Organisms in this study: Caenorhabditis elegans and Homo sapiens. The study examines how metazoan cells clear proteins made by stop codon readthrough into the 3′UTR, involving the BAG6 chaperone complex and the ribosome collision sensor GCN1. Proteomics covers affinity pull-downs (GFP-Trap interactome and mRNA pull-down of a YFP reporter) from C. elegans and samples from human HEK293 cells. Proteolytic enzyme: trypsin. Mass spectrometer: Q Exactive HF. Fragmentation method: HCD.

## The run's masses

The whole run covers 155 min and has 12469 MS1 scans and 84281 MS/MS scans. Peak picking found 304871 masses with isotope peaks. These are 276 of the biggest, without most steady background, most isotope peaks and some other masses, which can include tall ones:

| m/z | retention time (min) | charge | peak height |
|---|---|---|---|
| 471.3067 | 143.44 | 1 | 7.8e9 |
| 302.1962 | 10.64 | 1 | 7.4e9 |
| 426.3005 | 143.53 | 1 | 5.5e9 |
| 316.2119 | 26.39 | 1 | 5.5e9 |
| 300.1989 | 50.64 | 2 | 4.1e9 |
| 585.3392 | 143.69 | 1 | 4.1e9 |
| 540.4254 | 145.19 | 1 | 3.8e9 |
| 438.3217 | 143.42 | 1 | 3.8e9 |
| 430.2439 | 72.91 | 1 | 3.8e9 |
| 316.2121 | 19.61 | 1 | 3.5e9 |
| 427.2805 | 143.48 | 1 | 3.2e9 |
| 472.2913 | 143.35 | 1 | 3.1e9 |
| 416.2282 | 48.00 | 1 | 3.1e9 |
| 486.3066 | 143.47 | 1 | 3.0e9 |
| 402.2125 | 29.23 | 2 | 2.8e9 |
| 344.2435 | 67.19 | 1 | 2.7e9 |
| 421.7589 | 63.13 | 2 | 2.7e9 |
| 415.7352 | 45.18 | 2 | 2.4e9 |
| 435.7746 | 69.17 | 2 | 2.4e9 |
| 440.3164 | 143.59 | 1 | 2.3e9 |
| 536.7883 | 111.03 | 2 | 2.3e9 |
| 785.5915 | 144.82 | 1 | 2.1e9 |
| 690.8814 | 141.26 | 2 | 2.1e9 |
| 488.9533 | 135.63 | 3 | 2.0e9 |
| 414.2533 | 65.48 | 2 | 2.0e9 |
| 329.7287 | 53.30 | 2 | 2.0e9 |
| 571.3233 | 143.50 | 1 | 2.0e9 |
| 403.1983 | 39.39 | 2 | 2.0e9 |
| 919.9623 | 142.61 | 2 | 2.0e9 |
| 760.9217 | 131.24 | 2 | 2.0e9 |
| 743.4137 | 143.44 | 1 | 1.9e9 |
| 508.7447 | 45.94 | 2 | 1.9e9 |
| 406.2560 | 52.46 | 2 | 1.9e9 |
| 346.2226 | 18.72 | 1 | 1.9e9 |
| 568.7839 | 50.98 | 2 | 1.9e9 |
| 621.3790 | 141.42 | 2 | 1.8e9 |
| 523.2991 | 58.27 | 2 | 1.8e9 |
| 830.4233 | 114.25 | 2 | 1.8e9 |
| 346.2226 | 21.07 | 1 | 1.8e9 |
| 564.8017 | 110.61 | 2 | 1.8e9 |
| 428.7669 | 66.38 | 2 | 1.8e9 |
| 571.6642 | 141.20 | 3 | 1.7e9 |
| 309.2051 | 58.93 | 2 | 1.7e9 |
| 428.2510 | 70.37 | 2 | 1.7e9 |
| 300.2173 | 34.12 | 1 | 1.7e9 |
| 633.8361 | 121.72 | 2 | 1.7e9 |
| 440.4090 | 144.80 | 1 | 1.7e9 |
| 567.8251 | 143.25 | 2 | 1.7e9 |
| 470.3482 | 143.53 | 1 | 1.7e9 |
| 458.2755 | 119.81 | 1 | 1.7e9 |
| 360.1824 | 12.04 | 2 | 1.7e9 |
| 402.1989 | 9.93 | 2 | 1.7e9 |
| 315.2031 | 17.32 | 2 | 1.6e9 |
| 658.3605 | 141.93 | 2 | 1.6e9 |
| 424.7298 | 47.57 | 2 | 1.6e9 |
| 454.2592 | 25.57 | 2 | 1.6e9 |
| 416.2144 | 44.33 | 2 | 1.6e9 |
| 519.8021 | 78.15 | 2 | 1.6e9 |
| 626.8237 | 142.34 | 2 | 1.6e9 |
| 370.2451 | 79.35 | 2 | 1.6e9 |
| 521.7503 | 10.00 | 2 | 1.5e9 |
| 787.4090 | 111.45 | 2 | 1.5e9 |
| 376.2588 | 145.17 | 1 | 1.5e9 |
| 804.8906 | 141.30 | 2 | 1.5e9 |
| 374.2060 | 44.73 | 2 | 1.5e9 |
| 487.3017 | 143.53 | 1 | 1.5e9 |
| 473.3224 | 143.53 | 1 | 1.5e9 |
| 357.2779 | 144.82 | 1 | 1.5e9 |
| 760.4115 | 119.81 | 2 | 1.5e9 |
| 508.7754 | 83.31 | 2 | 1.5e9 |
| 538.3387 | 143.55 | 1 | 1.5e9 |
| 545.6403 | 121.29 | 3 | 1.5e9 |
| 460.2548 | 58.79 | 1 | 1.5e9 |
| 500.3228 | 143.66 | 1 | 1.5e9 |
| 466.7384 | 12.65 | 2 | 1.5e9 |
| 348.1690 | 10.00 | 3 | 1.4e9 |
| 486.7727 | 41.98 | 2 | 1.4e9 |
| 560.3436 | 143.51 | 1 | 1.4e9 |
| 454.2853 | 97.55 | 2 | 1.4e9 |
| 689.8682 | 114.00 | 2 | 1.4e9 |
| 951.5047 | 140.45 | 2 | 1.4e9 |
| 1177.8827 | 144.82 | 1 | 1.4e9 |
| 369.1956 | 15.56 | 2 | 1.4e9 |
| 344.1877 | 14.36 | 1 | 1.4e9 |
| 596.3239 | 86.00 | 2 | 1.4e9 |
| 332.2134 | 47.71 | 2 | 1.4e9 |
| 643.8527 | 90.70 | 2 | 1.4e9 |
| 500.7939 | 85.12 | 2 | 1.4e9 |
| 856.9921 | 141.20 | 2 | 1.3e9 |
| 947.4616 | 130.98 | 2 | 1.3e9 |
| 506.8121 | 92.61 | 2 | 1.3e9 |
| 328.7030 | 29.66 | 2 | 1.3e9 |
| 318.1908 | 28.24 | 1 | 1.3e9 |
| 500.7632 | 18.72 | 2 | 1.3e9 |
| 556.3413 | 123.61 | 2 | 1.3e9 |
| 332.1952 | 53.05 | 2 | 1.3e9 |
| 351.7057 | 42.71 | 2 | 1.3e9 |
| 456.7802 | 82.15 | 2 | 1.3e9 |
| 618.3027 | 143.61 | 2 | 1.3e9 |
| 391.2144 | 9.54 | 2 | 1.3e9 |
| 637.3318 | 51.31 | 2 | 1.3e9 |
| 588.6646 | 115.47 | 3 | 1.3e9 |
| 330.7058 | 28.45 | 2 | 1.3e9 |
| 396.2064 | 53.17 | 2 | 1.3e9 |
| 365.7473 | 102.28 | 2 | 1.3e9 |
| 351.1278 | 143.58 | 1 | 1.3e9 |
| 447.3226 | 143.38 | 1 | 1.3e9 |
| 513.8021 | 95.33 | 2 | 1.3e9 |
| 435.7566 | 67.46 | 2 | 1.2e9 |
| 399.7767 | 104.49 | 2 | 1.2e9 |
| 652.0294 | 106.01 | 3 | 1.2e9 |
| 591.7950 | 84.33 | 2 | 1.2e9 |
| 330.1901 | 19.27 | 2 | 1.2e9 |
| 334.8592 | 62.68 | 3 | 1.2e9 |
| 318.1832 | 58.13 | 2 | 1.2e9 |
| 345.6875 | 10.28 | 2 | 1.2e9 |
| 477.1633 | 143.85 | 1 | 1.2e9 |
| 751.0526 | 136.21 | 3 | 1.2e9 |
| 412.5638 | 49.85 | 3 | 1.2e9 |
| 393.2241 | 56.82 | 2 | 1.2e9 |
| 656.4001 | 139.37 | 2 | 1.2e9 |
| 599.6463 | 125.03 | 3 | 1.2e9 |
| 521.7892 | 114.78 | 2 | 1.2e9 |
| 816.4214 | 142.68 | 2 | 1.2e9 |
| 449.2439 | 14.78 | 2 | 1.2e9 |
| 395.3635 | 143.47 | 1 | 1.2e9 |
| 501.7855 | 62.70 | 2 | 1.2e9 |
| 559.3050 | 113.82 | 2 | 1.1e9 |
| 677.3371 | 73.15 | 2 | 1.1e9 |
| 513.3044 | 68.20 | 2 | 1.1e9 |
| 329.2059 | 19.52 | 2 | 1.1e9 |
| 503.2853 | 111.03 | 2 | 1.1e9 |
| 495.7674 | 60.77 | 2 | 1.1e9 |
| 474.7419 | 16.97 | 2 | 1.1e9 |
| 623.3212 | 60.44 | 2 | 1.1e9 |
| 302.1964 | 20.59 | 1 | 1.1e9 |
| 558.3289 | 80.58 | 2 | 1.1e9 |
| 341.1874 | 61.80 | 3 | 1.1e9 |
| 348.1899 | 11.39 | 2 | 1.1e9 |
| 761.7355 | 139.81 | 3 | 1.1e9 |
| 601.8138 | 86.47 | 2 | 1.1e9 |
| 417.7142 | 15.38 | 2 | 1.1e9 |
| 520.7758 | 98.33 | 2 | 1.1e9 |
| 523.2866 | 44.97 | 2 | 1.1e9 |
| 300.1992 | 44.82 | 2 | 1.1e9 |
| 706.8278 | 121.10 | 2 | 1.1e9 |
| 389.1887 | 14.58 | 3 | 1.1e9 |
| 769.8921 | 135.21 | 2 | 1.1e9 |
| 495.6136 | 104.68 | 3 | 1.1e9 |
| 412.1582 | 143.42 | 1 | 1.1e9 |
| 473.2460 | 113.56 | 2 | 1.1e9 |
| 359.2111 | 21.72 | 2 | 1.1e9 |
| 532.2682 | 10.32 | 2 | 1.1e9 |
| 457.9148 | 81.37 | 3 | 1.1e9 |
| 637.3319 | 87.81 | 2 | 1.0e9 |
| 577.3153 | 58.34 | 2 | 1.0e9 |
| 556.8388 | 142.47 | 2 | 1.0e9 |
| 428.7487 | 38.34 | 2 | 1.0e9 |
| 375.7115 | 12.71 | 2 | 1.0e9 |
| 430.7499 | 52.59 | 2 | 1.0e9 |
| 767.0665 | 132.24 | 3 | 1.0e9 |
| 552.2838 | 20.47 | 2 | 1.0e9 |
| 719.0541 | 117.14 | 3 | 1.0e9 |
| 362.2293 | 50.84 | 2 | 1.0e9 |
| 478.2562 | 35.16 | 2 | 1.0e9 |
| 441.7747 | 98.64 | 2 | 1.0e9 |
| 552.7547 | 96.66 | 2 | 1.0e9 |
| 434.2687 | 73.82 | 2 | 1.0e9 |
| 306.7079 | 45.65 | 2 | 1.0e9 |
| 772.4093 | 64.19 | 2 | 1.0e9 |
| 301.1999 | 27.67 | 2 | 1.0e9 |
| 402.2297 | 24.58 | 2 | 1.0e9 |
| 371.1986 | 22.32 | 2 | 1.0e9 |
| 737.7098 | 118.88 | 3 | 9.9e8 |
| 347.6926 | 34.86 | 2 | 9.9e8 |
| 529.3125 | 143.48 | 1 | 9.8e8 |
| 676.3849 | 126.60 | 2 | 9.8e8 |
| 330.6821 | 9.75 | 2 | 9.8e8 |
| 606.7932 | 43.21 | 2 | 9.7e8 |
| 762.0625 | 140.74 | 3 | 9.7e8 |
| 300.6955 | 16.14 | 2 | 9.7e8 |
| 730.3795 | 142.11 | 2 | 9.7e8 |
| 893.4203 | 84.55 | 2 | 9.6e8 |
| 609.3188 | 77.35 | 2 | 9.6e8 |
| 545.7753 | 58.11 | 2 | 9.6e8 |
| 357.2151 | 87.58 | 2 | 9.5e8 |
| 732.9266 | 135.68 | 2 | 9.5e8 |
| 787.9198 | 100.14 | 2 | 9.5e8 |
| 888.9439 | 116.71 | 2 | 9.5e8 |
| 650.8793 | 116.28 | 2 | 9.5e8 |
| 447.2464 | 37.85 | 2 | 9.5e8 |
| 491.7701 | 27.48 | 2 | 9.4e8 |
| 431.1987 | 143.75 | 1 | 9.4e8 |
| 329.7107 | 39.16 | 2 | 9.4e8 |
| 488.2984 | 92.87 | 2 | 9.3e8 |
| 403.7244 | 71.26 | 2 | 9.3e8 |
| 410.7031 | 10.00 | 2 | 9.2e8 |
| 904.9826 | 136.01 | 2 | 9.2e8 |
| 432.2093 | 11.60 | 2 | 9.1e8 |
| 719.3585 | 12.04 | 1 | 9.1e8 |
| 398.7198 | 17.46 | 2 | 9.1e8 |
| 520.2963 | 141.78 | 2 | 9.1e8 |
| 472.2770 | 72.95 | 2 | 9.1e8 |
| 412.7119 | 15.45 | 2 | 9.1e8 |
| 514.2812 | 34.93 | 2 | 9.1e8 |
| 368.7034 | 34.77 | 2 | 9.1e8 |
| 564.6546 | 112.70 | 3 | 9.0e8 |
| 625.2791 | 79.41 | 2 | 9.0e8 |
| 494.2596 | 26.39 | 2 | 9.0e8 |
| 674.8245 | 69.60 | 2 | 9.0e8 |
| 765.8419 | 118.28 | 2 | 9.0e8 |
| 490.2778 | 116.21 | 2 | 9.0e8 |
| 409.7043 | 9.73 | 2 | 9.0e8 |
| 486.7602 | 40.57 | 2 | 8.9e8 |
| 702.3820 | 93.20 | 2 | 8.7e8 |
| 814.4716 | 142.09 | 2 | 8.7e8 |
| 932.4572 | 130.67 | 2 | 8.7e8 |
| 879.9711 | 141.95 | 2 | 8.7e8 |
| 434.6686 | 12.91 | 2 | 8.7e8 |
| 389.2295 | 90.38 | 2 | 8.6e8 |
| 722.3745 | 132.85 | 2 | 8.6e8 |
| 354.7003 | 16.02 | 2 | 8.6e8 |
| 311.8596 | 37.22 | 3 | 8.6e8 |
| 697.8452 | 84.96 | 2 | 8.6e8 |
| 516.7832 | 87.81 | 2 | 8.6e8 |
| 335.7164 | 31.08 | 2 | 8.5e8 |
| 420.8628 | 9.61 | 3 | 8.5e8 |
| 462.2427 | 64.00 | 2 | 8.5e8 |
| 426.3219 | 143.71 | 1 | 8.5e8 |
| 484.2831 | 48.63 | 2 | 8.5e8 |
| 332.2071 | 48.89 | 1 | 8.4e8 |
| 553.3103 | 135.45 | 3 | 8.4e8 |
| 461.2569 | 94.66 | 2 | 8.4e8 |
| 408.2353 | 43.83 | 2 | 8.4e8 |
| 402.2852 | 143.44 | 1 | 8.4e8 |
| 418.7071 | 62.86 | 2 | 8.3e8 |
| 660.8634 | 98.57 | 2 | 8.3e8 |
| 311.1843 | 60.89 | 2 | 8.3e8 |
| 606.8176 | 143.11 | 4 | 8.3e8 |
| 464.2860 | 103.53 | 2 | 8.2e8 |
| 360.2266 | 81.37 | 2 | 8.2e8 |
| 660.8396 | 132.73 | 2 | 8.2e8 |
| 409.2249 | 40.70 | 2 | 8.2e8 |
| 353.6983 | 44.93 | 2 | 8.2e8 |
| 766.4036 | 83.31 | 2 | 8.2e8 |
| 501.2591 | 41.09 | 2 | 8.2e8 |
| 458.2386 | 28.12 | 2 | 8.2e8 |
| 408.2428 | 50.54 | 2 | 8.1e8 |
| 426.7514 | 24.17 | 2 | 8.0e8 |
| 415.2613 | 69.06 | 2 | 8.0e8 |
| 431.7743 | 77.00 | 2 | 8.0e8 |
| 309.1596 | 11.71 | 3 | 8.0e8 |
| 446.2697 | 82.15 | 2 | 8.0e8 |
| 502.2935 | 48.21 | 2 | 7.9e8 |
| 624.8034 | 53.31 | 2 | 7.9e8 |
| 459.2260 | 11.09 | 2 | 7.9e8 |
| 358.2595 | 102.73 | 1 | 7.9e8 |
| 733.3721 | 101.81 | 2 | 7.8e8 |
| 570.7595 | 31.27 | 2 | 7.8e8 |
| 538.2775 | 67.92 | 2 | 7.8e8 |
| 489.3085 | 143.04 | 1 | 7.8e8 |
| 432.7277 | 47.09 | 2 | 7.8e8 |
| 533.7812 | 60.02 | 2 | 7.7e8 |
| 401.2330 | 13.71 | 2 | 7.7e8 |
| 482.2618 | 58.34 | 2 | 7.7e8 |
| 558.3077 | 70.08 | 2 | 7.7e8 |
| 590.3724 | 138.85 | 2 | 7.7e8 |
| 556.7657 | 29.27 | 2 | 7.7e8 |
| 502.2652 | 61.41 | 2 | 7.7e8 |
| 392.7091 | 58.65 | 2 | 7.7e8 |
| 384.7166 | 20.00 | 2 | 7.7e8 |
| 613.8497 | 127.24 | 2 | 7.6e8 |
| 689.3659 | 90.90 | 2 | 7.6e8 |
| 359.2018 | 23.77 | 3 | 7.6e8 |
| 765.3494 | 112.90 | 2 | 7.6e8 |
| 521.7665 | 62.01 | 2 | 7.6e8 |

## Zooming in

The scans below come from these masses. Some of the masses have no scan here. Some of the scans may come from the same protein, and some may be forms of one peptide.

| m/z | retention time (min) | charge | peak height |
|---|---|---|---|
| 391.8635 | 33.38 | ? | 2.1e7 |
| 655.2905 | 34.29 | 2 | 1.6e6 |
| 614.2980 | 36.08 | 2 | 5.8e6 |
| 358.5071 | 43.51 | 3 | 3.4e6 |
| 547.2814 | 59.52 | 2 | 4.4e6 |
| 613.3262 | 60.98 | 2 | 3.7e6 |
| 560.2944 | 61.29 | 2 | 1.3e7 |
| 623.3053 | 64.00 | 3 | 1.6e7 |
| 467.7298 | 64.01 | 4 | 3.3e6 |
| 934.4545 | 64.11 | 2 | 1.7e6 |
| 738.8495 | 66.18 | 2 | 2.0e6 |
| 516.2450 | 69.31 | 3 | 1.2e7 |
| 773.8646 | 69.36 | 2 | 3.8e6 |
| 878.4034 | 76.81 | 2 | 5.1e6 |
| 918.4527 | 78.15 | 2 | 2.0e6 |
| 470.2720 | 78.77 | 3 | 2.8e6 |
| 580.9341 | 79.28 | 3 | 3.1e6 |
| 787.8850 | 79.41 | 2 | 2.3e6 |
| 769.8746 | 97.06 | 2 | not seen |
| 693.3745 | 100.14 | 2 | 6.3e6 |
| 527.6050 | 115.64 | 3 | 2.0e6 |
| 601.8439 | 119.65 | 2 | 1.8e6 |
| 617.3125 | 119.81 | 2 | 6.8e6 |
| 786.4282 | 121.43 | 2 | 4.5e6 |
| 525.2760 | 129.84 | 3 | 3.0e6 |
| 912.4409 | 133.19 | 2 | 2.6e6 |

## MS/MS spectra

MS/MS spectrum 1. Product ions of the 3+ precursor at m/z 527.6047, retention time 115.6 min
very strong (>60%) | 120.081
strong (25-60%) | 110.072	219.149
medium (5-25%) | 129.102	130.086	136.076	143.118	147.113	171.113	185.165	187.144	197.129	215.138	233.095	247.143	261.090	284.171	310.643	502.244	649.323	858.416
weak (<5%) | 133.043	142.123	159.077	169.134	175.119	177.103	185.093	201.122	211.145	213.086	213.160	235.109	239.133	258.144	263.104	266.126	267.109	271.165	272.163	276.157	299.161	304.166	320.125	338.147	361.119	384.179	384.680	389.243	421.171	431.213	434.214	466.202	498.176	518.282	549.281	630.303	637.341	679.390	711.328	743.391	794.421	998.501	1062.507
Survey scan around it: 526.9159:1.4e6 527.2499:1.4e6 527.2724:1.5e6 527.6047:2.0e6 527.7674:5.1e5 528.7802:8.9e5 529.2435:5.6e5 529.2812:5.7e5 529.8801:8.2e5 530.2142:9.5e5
Plausible peptides:
- FVGLTGFDIQAM(ox)HK via the M+1 peak (confident, 99%)
Source protein: WSN domain-containing protein (CELE_W03F11.4, O01777)
Marked peaks:
120.081: immonium F
219.149: a2
110.072: immonium H
147.113: y1
143.118: int GL-28
129.102: y1-18
130.086: y1-17
171.113: int GL
187.144: int LT-28
284.171: y2
247.143: b2
502.244: y4
197.129: int LT-18
858.416: y7
215.138: int LT
421.171: int TGFD
304.166: b3
320.125: int GFD
794.421: y7-64
1062.507: y9
630.303: y5
431.213: y3
743.391: y6
998.501: y9-64
159.077: int TG
679.390: y6-64
263.104: int FD
235.109: int FD-28
272.163: int GLT

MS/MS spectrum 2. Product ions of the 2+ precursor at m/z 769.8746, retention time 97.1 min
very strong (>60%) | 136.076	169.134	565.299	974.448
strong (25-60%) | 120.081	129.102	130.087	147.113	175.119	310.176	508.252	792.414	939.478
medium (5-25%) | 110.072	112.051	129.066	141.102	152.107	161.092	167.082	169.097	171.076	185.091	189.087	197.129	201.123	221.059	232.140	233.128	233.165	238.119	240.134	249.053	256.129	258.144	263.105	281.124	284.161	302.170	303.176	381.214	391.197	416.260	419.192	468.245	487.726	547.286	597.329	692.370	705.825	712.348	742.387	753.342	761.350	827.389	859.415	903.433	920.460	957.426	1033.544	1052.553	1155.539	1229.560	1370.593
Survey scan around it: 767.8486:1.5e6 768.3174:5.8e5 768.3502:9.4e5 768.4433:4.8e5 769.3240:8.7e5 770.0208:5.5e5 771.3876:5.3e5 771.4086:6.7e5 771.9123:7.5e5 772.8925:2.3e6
Plausible peptides: none found

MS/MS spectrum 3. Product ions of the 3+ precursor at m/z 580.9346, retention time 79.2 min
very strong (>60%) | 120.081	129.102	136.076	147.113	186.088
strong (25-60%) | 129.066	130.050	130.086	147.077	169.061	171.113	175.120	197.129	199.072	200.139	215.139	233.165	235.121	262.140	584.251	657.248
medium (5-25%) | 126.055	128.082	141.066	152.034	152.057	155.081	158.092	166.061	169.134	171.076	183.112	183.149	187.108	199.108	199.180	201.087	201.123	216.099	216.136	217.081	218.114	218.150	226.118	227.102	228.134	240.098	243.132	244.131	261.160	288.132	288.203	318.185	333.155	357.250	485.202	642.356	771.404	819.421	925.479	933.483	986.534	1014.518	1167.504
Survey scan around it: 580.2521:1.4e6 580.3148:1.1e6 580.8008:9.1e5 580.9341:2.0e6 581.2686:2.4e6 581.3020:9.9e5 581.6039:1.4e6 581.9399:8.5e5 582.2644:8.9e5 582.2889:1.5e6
Plausible peptides:
- GQFLGAPTHYDYEN(deam)K (leaning, 80%)
Source protein: Cytochrome c oxidase subunit 4 (cox-4, Q9U329), if the peptide is right
Marked peaks:
186.088: b2
147.113: y1
120.081: immonium F
129.102: y1-18
136.076: immonium Y
169.061: b2-17
262.140: y2
130.086: y1-17
584.251: y9^2
333.155: b3
244.131: y2-18
226.118: int GAP
1167.504: y9
158.092: a2
485.202: y7^2

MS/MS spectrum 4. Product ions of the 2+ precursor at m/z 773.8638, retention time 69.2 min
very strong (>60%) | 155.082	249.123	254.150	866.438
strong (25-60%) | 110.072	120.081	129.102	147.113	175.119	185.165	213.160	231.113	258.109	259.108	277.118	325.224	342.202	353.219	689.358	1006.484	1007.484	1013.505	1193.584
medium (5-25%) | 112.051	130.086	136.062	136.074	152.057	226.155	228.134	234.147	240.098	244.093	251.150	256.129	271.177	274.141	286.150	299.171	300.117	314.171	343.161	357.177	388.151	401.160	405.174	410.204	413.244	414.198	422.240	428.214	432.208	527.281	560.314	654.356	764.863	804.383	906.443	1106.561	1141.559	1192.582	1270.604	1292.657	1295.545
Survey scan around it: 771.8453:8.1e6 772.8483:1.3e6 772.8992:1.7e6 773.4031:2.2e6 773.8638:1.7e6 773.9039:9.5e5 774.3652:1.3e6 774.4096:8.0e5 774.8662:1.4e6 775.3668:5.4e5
Plausible peptides:
- EFEQFPDRYTSK (confident, 99%)
Source protein: Saccharopine dehydrogenase (aass-1, U4PFH6)
Marked peaks:
866.438: y7
249.123: a2
1013.505: y8
120.081: immonium F
129.102: y1-18
259.108: b2-18
277.118: b2
147.113: y1
234.147: y2
388.151: b3-18
764.863: precursor-18^2
405.174: int FEQ
130.086: y1-17
136.074: immonium Y
1141.559: y9
1270.604: y10
654.356: y5

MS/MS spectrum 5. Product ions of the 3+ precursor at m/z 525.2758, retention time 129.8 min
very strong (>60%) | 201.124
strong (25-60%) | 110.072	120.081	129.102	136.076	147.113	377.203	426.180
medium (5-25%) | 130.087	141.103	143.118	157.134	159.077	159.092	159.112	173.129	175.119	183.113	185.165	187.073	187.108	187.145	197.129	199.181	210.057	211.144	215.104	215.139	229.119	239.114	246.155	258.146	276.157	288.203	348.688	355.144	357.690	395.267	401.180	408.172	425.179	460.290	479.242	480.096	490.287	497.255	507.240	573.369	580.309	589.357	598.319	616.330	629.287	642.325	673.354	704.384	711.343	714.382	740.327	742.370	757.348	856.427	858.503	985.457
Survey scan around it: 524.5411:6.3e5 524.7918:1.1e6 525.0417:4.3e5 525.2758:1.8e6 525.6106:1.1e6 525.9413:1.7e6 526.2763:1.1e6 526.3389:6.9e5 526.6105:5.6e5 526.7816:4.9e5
Plausible peptides:
- DLERDLQDVITEK (confident, 99%)
Source protein: Rho-associated protein kinase let-502 (let-502, P92199)
Marked peaks:
201.124: a2
147.113: y1
129.102: y1-18
377.203: y3
130.087: y1-17
490.287: y4
629.287: b5
704.384: y6
673.354: y11^2
229.119: b2
258.146: y2-18
985.457: b8
742.370: b6
276.157: y2
714.382: a6
589.357: y5
401.180: int ERD

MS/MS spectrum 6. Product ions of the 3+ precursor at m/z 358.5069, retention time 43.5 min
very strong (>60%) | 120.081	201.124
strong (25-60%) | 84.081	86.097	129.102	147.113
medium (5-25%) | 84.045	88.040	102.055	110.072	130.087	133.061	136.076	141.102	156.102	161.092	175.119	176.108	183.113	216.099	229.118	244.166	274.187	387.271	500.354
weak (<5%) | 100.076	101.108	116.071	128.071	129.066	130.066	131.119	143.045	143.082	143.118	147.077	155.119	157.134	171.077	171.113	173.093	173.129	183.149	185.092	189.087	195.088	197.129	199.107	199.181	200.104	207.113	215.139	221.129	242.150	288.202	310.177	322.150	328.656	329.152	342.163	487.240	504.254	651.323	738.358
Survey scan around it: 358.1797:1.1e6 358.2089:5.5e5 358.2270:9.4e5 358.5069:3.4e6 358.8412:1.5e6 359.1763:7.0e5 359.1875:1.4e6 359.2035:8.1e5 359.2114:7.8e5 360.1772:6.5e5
Plausible peptides:
- FTSSFGHYK (leaning, 75%)
Source protein: WSN domain-containing protein (CELE_W03F11.4, O01777), if the peptide is right
Marked peaks:
120.081: immonium F
147.113: y1
129.102: y1-18
84.081: immonium K-17
130.087: y1-17
110.072: immonium H
136.076: immonium Y
310.177: y2
147.077: y2-17^2
221.129: a2
738.358: y6
504.254: y4
651.323: y5
101.108: immonium K

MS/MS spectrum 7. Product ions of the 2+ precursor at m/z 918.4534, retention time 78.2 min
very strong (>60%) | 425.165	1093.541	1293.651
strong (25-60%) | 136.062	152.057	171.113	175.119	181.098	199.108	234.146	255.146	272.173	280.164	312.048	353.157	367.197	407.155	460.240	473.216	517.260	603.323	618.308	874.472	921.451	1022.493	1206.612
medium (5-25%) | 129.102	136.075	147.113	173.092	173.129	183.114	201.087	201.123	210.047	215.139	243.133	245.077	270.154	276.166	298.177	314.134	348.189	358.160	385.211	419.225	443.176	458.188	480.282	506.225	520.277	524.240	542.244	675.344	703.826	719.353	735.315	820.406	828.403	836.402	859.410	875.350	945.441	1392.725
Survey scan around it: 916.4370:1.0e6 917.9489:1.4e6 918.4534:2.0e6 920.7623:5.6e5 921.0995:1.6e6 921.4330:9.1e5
Plausible peptides:
- EDPTVSIATTTTTGPESK via the M+1 peak (confident, 99%)
Source protein: WSN domain-containing protein (CELE_W03F11.4, O01777)
Marked peaks:
1093.541: y11
1293.651: y13
425.165: b4-18
517.260: y5
618.308: y6
280.164: int PTV-18
460.240: y4
1022.493: y10
921.451: y9
234.146: y2
1206.612: y12
719.353: y7
820.406: y8
245.077: b2
129.102: y1-18
1392.725: y14
147.113: y1
443.176: b4
524.240: b5-18
298.177: int PTV
542.244: b5
314.134: a3

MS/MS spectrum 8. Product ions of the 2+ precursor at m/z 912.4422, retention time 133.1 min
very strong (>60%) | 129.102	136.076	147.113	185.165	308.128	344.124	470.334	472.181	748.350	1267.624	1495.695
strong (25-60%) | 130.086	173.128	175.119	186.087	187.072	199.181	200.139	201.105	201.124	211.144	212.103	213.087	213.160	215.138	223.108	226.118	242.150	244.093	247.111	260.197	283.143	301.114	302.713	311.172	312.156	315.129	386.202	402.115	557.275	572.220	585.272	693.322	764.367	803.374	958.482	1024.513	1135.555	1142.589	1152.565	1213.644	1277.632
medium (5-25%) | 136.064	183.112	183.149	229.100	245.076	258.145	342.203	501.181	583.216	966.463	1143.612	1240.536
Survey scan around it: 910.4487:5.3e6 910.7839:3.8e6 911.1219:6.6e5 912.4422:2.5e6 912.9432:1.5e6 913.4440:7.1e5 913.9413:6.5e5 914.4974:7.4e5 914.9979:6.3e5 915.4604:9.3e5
Plausible peptides:
- ISQPMDQIFAN(deam)SAIC(cam)K (fairly confident, 85%)
Source protein: Aspartic protease 3 (asp-3, P55956)
Marked peaks:
147.113: y1
1495.695: y13
129.102: y1-18
748.350: y13^2
764.367: y7
311.172: b3-18
803.374: y14-18^2
201.124: b2
1135.555: y10-17
1024.513: y9
312.156: b3-17
693.322: y6
585.272: int PMDQI
1152.565: y10
130.086: y1-17
173.128: a2
557.275: b5
183.112: b2-18

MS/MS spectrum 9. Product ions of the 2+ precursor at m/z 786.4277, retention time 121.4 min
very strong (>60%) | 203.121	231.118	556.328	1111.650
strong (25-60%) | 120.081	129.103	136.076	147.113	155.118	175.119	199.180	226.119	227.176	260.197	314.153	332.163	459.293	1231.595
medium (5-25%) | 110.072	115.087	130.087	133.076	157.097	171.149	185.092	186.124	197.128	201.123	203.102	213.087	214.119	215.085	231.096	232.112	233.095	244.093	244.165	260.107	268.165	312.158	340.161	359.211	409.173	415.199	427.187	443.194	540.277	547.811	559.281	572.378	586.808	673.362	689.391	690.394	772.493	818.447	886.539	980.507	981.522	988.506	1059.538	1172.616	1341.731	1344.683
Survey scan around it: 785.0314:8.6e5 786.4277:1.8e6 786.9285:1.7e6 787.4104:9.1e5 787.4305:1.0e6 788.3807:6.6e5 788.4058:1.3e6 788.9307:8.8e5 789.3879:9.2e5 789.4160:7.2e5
Plausible peptides:
- VMTEPQNSLLAQLK (confident, 99%)
Source protein: ATP-dependent Clp protease ATP-binding subunit clpX-like, mitochondrial (CELE_D2030.2, P90788)
Marked peaks:
203.121: a2
1111.650: y10
556.328: y10^2
231.118: b2
314.153: b3-18
147.113: y1
199.180: int LL-28
227.176: int LL
459.293: y4
129.103: y1-18
332.163: b3
260.197: y2
226.119: int PQ
886.539: y8
130.087: y1-17
572.378: y5
443.194: b4-18
203.102: int TE-28
213.087: int TE-18
201.123: int SL
231.096: int TE
340.161: int PQN
1341.731: y12
547.811: y10-17^2
540.277: int PQNSL
772.493: y7
215.085: int MT-18
233.095: int MT

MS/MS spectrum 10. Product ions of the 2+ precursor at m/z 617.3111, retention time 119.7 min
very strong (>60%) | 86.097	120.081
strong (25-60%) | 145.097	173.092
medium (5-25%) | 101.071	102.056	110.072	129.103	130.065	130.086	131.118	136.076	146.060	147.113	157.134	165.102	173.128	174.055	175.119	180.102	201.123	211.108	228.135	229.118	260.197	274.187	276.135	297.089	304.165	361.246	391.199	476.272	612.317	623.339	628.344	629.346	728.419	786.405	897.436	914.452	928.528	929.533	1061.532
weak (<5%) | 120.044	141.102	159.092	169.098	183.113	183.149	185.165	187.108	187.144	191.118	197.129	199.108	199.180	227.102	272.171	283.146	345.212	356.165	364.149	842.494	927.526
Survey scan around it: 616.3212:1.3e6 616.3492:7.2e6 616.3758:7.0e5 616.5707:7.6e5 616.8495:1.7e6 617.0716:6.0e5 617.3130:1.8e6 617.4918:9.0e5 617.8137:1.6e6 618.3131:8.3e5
Plausible peptides:
- TAFQYFDTLK (confident, 99%)
Source protein: WSN domain-containing protein (CELE_W03F11.4, O01777)
Marked peaks:
120.081: immonium F
86.097: immonium L/I
145.097: a2
173.092: b2
786.405: y6
136.076: immonium Y
147.113: y1
129.103: y1-18
101.071: immonium Q
276.135: int FQ
897.436: y7-17
130.086: y1-17
623.339: y5
361.246: y3
476.272: y4
1061.532: y8
260.197: y2
364.149: int FDT

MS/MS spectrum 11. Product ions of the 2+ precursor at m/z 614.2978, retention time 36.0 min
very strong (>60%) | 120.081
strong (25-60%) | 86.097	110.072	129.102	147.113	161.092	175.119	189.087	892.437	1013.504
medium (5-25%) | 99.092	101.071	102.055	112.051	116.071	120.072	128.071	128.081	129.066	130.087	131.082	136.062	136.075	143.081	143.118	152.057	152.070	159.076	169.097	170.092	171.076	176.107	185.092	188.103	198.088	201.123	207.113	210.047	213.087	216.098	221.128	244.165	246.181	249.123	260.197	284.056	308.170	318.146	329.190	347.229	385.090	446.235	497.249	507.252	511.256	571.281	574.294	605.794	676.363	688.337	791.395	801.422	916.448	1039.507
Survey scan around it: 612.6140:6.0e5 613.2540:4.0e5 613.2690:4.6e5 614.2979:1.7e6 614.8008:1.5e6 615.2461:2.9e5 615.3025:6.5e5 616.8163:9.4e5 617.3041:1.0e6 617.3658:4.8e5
Plausible peptides:
- TSFTDSQNTVK (confident, 99%)
Source protein: WSN domain-containing protein (CELE_W03F11.4, O01777)
Marked peaks:
120.081: immonium F
161.092: a2
147.113: y1
129.102: y1-18
892.437: y8
189.087: b2
791.395: y7
171.076: b2-18
676.363: y6
318.146: b3-18
130.087: y1-17
1039.507: y9
101.071: immonium Q
246.181: y2
347.229: y3
511.256: y9-18^2

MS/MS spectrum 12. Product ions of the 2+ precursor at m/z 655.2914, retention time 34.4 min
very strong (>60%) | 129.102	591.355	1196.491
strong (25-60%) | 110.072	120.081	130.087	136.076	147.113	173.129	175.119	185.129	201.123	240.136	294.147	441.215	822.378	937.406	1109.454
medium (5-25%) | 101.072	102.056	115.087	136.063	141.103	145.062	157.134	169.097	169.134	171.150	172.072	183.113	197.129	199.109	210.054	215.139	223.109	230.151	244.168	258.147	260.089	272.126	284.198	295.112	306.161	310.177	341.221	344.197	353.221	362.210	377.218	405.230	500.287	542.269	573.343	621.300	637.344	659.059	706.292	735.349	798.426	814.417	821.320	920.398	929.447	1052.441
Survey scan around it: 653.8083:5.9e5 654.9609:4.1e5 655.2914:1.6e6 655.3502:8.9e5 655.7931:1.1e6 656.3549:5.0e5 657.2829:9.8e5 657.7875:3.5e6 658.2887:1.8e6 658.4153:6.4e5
Plausible peptides:
- ISGDDSNSEVMR (confident, 99%)
Source protein: ATP-dependent Clp protease ATP-binding subunit clpX-like, mitochondrial (CELE_D2030.2, P90788)
Marked peaks:
1196.491: y11
1109.454: y10
175.119: y1
173.129: a2
822.378: y7
201.123: b2
240.136: b3-18
937.406: y8
621.300: y5
735.349: y6
405.230: y3
230.151: a3
260.089: int SGD
258.147: b3
306.161: y2
1052.441: y9
183.113: b2-18
102.056: immonium E

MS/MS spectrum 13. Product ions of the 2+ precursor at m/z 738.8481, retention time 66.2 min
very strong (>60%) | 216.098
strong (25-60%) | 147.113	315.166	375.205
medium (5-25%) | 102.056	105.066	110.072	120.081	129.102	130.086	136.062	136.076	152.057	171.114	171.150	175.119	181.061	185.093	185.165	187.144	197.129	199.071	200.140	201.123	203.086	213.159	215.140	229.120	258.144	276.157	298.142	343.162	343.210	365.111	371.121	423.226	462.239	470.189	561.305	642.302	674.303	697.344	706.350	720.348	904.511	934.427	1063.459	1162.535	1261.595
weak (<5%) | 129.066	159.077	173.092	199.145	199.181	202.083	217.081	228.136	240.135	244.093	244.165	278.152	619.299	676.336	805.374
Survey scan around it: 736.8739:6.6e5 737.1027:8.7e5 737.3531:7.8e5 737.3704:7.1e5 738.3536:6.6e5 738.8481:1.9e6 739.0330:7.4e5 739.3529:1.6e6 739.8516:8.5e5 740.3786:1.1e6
Plausible peptides:
- SQVVEEEDVSPMK (confident, 99%)
Source protein: ATP-dependent Clp protease ATP-binding subunit clpX-like, mitochondrial (CELE_D2030.2, P90788)
Marked peaks:
216.098: b2
315.166: b3
375.205: y3
147.113: y1
462.239: y4
129.102: y1-18
1162.535: y10
1063.459: y9
130.086: y1-17
1261.595: y11
201.123: int VE-28
199.071: b2-17
185.093: int SP
934.427: y8
561.305: y5
229.120: int VE
200.140: int QV-28
102.056: immonium E
298.142: b3-17
171.150: int VV-28
199.145: int VV
805.374: y7
676.336: y6
228.136: int QV
278.152: y2

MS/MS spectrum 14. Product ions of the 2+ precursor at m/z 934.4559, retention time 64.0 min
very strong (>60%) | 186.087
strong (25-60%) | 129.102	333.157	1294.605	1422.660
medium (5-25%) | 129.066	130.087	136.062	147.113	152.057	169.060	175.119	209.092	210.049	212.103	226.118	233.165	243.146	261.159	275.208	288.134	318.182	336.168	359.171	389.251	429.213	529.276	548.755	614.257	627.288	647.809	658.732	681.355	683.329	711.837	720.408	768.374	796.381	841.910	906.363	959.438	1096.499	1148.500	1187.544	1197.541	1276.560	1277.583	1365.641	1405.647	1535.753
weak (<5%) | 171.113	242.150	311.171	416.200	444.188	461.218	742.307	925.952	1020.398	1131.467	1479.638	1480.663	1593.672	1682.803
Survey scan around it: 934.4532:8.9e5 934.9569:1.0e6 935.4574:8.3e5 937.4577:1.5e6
Plausible peptides:
- GQFLGAPTHYDYENKK (confident, 99%)
Source protein: Cytochrome c oxidase subunit 4 (cox-4, Q9U329)
Marked peaks:
186.087: b2
333.157: b3
1294.605: y10
1422.660: y12
129.102: y1-18
169.060: b2-17
681.355: y5
318.182: int FLG
233.165: int FL-28
147.113: y1
647.809: y10^2
959.438: y7
1096.499: y8
226.118: int GAP
614.257: int PTHYD
1277.583: y10-17
261.159: int FL
796.381: y6
1535.753: y13
243.146: int NK
389.251: y3
129.066: int GA
711.837: y12^2
1187.544: b11
275.208: y2
768.374: y13^2
130.087: y1-17
1197.541: y9
1365.641: y11
1405.647: y12-17
841.910: y14^2
336.168: int PTH
548.755: y8^2
429.213: b4-17
683.329: y11^2
1479.638: b13
1682.803: y14
171.113: int LG
242.150: int LGA
925.952: precursor-17^2
1593.672: b14

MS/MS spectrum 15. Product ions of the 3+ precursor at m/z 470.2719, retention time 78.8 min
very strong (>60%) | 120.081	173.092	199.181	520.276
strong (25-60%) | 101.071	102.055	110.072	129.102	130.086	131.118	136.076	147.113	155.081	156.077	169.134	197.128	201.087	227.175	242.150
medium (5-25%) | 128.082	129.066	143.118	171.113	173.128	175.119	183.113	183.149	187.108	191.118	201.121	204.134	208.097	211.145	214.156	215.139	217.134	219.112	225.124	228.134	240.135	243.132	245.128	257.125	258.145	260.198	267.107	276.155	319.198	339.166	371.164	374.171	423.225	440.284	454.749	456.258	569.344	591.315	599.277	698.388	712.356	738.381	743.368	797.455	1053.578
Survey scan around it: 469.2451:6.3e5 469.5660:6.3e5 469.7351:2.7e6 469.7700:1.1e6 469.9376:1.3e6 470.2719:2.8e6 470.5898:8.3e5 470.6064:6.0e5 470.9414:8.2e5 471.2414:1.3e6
Plausible peptides:
- LQIGAQVELHTAK via the M+1 peak (confident, 99%)
Source protein: General transcription factor IIF subunit 2 (gtf-2f2, Q8MYM8)
Marked peaks:
129.102: y1-18
102.055: immonium E
147.113: y1
242.150: b2
110.072: immonium H
101.071: immonium Q
130.086: y1-17
225.124: b2-17
698.388: y6
201.121: y2-17
456.258: y4
797.455: y7
454.749: y8-17^2
214.156: a2
319.198: y3
569.344: y5
1053.578: y10

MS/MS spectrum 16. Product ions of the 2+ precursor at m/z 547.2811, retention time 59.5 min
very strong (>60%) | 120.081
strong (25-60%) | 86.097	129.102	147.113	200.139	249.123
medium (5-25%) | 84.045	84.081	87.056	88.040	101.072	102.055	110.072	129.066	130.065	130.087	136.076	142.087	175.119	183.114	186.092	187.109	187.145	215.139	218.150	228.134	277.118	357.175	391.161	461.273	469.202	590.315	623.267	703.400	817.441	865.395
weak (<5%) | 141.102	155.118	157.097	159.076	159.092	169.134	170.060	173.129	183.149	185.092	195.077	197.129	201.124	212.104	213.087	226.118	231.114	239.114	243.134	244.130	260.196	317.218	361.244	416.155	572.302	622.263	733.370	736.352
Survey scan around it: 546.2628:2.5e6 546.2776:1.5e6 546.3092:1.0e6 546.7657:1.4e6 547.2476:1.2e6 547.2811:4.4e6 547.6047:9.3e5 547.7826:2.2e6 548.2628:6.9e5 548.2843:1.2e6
Plausible peptides:
- FENLEGSVAK (confident, 99%)
Source protein: WSN domain-containing protein (CELE_W03F11.4, O01777)
Marked peaks:
120.081: immonium F
249.123: a2
86.097: immonium L/I
200.139: y2-18
129.102: y1-18
147.113: y1
277.118: b2
84.081: immonium K-17
102.055: immonium E
228.134: int NL
218.150: y2
84.045: immonium E-18
817.441: y8
130.087: y1-17
461.273: y5
590.315: y6
391.161: b3
357.175: int ENL
87.056: immonium N
187.109: int SV
703.400: y7
215.139: int LE-28
201.124: y2-17
317.218: y3
244.130: int GSV
226.118: int GSV-18
572.302: y6-18
243.134: int LE

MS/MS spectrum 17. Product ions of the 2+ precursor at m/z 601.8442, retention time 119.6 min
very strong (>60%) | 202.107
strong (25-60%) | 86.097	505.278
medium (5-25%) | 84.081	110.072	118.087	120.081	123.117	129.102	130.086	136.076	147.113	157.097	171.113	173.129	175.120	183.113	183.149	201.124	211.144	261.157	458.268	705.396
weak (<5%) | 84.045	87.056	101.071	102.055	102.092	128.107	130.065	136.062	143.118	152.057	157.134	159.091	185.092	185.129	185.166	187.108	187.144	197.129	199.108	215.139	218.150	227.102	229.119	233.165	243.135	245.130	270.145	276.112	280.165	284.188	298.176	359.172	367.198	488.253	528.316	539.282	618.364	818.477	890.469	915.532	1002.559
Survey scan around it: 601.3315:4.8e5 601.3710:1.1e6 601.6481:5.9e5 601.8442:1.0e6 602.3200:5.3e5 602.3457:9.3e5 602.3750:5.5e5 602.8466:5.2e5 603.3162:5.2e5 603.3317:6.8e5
Plausible peptides:
- VTSPLSIPFNK (confident, 99%)
Source protein: BTB domain-containing protein (CELE_F15B10.3, O44167)
Marked peaks:
86.097: immonium L/I
505.278: y4
120.081: immonium F
129.102: y1-18
147.113: y1
183.113: b2-18
84.081: immonium K-17
201.124: b2
173.129: a2
261.157: y2
130.086: y1-17
705.396: y6
458.268: y8^2
280.165: int SPL-18
298.176: int SPL
270.145: b3-18
367.198: b4-18
87.056: immonium N
915.532: y8
818.477: y7
488.253: y4-17
1002.559: y9
618.364: y5
359.172: int PFN

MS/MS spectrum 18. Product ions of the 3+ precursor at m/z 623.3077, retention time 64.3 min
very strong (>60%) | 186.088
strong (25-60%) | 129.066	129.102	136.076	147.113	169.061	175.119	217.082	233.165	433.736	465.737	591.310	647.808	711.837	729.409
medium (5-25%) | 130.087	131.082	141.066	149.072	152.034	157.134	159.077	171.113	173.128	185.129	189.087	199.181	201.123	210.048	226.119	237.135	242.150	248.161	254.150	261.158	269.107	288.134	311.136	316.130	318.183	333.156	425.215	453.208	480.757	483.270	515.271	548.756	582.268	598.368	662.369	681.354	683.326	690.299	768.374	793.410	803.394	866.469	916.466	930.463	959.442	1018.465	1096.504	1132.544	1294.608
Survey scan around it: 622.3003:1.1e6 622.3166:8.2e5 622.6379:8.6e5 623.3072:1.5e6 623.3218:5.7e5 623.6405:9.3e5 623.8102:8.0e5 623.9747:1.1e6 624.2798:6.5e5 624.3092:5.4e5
The same neutral mass as scan 14, at another charge and at about the same time. The peaks in common include scan 14's y7, y8, y8^2, y10, y10^2, y11^2, y12^2 and y13^2.
Plausible peptides:
- GQFLGAPTHYDYENKK (confident, 99%)
Source protein: Cytochrome c oxidase subunit 4 (cox-4, Q9U329)
Marked peaks:
186.088: b2
129.102: y1-18
169.061: b2-17
647.808: y10^2
147.113: y1
711.837: y12^2
136.076: immonium Y
548.756: y8^2
333.156: b3
226.119: int GAP
768.374: y13^2
130.087: y1-17
959.442: y7
318.183: int FLG
1294.608: y10
1096.504: y8
316.130: b3-17
681.354: y5
683.326: y11^2
242.150: int LGA

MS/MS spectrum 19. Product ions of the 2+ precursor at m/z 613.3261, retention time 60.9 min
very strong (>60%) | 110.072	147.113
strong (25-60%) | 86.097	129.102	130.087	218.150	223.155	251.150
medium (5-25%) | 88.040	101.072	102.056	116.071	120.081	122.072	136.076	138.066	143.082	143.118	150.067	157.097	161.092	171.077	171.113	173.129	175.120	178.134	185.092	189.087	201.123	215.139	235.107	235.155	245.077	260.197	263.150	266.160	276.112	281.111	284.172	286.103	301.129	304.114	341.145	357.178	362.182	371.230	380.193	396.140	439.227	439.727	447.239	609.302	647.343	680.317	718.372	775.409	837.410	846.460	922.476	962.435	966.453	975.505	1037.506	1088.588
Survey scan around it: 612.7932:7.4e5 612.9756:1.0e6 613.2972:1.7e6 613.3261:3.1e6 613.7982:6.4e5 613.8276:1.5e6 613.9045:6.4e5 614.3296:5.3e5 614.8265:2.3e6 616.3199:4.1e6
Plausible peptides:
- HLETQLDEIK (confident, 99%)
Source protein: Rho-associated protein kinase let-502 (let-502, P92199)
Marked peaks:
110.072: immonium H
147.113: y1
86.097: immonium L/I
223.155: a2
129.102: y1-18
251.150: b2
130.087: y1-17
975.505: y8
260.197: y2
362.182: b3-18
102.056: immonium E
837.410: b7
966.453: b8
1088.588: y9
609.302: b5
101.072: immonium Q
88.040: immonium D
380.193: b3
371.230: y3-18
245.077: int DE
357.178: int QLD
846.460: y7

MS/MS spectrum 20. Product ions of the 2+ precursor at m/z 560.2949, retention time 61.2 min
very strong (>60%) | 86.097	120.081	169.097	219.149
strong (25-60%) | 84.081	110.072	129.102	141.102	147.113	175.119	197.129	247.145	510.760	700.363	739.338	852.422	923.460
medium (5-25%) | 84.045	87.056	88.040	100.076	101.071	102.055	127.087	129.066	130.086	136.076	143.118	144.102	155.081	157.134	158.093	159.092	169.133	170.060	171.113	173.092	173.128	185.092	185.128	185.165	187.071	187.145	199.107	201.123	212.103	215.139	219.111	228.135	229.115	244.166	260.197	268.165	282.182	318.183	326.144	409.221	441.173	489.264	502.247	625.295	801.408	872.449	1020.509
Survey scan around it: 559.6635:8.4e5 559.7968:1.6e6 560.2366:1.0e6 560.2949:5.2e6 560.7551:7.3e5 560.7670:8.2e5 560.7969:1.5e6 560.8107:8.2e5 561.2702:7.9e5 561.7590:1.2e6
Plausible peptides:
- VPALNSEAYR (confident, 99%)
Source protein: Mitochondrial Ribosomal Protein, Small (mrps-28, Q9XWP0)
Marked peaks:
86.097: immonium L/I
923.460: y8
510.760: y9^2
852.422: y7
739.338: y6
175.119: y1
197.129: b2
169.133: a2
84.045: immonium E-18
136.076: immonium Y
102.055: immonium E
625.295: y5
1020.509: y9
268.165: b3
282.182: int PAL
409.221: y3
87.056: immonium N
158.093: y1-17
502.247: y9-17^2

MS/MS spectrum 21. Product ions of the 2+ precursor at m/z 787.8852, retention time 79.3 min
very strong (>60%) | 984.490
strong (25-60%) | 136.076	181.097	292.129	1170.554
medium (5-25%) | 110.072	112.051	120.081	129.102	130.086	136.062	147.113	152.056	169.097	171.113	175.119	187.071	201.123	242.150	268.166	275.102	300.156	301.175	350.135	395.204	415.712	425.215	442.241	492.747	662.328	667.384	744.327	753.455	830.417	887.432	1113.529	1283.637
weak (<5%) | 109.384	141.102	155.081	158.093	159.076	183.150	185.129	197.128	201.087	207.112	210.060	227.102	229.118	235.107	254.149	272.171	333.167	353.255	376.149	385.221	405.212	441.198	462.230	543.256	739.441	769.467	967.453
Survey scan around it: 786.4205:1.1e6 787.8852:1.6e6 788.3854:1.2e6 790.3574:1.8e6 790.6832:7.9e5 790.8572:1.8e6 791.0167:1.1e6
Plausible peptides:
- YQLGEPGPAGYP(ox)GPR (leaning, 70%)
Source protein: Nematode cuticle collagen N-terminal domain-containing protein (col-111, Q9GYI3), if the peptide is right
Marked peaks:
984.490: y10
136.076: immonium Y
292.129: b2
1170.554: y12
1283.637: y13
175.119: y1
492.747: y10^2
275.102: b2-17
442.241: y4
187.071: int GE
169.097: int PA
300.156: int LGE
242.150: int QL
1113.529: y11
171.113: int LG
830.417: y8
662.328: y6
887.432: y9
415.712: y8^2
425.215: y4-17
405.212: b3
158.093: y1-17
141.102: int PA-28
967.453: y10-17
155.081: int PG
543.256: int PGPAGY
272.171: y2
159.076: int GE-28
462.230: b4
227.102: int EP

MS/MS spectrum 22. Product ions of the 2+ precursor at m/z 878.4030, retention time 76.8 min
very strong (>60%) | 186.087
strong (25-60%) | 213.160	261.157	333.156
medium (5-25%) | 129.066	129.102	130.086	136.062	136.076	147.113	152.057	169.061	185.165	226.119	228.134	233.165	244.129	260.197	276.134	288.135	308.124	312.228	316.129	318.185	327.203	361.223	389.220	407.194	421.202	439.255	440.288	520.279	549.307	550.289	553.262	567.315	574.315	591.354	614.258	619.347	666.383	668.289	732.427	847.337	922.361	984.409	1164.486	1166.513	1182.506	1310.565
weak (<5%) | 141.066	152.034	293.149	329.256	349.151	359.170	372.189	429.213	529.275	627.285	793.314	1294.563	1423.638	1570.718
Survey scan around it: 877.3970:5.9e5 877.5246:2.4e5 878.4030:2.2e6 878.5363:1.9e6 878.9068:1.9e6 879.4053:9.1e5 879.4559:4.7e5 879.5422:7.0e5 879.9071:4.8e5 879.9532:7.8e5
Against scan 14, the neutral mass is about 112.11 Da lighter. Recurring here: that scan's b2, b3 and y1. Shifted by that mass: that scan's y8 to 984.409 (y7 here), y10 to 1182.506 (y9 here), y12 to 1310.565 (y11 here), y13 to 1423.638 (y12 here), y14 to 1570.718 (y13 here).
Plausible peptides:
- GQFLGAPTH(ox)YDYENK (tentative, 60%)
Source protein: Cytochrome c oxidase subunit 4 (cox-4, Q9U329), if the peptide is right
Marked peaks:
186.087: b2
333.156: b3
261.157: y2
169.061: b2-17
1182.506: y9
129.102: y1-18
147.113: y1
1310.565: y11
276.134: int QF
389.220: int QFL
130.086: y1-17
129.066: int GA
226.119: int GAP
1164.486: y9-18
136.076: immonium Y
984.409: y7
244.129: y2-17
553.262: y4
668.289: y5
316.129: b3-17
1423.638: y12
1570.718: y13
429.213: b4-17
793.314: int PTH(ox)YDY
372.189: y3-18

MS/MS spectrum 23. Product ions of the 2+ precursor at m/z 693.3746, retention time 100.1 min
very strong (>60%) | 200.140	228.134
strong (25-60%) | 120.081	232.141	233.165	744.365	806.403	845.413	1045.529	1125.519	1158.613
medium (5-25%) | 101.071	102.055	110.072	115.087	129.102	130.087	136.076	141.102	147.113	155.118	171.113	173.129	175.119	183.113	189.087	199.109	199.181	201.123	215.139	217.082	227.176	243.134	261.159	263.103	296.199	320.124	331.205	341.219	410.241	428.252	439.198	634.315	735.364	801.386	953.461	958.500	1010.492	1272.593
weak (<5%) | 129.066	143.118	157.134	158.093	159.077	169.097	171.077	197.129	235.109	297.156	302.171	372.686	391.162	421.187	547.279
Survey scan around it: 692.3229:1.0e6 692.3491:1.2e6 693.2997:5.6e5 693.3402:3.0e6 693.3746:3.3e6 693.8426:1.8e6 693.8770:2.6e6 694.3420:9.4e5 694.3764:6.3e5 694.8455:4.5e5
Plausible peptides:
- NILSITPASAADGR (confident, 99%)
Source protein: WSN domain-containing protein (CELE_W03F11.4, O01777)
Marked peaks:
200.140: a2
228.134: b2
744.365: y8
232.141: y2
1045.529: y11
845.413: y9
1158.613: y12
410.241: b4-18
341.219: b3
175.119: y1
958.500: y10
201.123: int LS
183.113: int LS-18
199.181: int IL-28
215.139: int IT
171.113: int TP-28
173.129: int LS-28
428.252: b4
227.176: int IL
199.109: int TP
141.102: int PA-28
158.093: y1-17
169.097: int PA
197.129: int IT-18
159.077: int AS
302.171: int SIT
372.686: y8^2

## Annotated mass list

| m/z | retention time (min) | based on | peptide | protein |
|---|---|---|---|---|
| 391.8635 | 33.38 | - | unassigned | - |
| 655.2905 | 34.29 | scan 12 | ISGDDSNSEVMR | ATP-dependent Clp protease ATP-binding subunit clpX-like, mitochondrial (P90788) |
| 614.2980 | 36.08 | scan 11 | TSFTDSQNTVK | WSN domain-containing protein (O01777) |
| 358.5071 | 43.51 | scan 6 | FTSSFGHYK (uncertain) | WSN domain-containing protein (O01777), if the peptide is right |
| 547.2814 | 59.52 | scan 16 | FENLEGSVAK | WSN domain-containing protein (O01777) |
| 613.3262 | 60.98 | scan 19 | HLETQLDEIK | let-502 |
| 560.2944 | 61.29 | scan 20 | VPALNSEAYR | mrps-28 |
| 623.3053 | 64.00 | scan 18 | GQFLGAPTHYDYENKK | cox-4 |
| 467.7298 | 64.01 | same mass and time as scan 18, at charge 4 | GQFLGAPTHYDYENKK | cox-4 |
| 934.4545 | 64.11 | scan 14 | GQFLGAPTHYDYENKK | cox-4 |
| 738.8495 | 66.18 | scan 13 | SQVVEEEDVSPMK | ATP-dependent Clp protease ATP-binding subunit clpX-like, mitochondrial (P90788) |
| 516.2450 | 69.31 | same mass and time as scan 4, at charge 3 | EFEQFPDRYTSK | aass-1 |
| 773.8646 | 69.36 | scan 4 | EFEQFPDRYTSK | aass-1 |
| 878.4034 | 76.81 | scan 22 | GQFLGAPTH(ox)YDYENK (uncertain) | cox-4, if the peptide is right |
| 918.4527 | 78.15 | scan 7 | EDPTVSIATTTTTGPESK via the M+1 peak | WSN domain-containing protein (O01777) |
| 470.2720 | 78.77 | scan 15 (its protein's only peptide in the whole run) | LQIGAQVELHTAK via the M+1 peak | gtf-2f2 (rests on one peptide) |
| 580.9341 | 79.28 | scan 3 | GQFLGAPTHYDYEN(deam)K (uncertain) | cox-4, if the peptide is right |
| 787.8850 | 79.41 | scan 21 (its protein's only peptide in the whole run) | YQLGEPGPAGYP(ox)GPR (uncertain) | col-111, if the peptide is right (rests on one peptide) |
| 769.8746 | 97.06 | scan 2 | unassigned | - |
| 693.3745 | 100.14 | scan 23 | NILSITPASAADGR | WSN domain-containing protein (O01777) |
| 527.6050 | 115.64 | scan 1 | FVGLTGFDIQAM(ox)HK via the M+1 peak | WSN domain-containing protein (O01777) |
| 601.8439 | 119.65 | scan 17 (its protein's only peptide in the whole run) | VTSPLSIPFNK | BTB domain-containing protein (O44167) (rests on one peptide) |
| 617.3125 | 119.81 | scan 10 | TAFQYFDTLK | WSN domain-containing protein (O01777) |
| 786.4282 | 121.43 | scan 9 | VMTEPQNSLLAQLK | ATP-dependent Clp protease ATP-binding subunit clpX-like, mitochondrial (P90788) |
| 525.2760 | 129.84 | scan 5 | DLERDLQDVITEK | let-502 |
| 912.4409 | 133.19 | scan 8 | ISQPMDQIFAN(deam)SAIC(cam)K | asp-3 |

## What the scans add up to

- Scans 1, 7, 10, 11, 16 and 23: 6 peptides of WSN domain-containing protein (CELE_W03F11.4, O01777). These scans cover residues 215-224, 350-359, 459-472, 608-618, 718-731 and 870-887 of its 1371 residues. Scan 6 may belong here too.
- Scans 5 and 19: 2 peptides of Rho-associated protein kinase let-502 (let-502, P92199). These scans cover residues 678-690 and 791-800 of its 1173 residues.
- Scans 9, 12 and 13: 3 peptides of ATP-dependent Clp protease ATP-binding subunit clpX-like, mitochondrial (CELE_D2030.2, P90788). These scans cover residues 424-435, 479-492 and 569-581 of its 586 residues.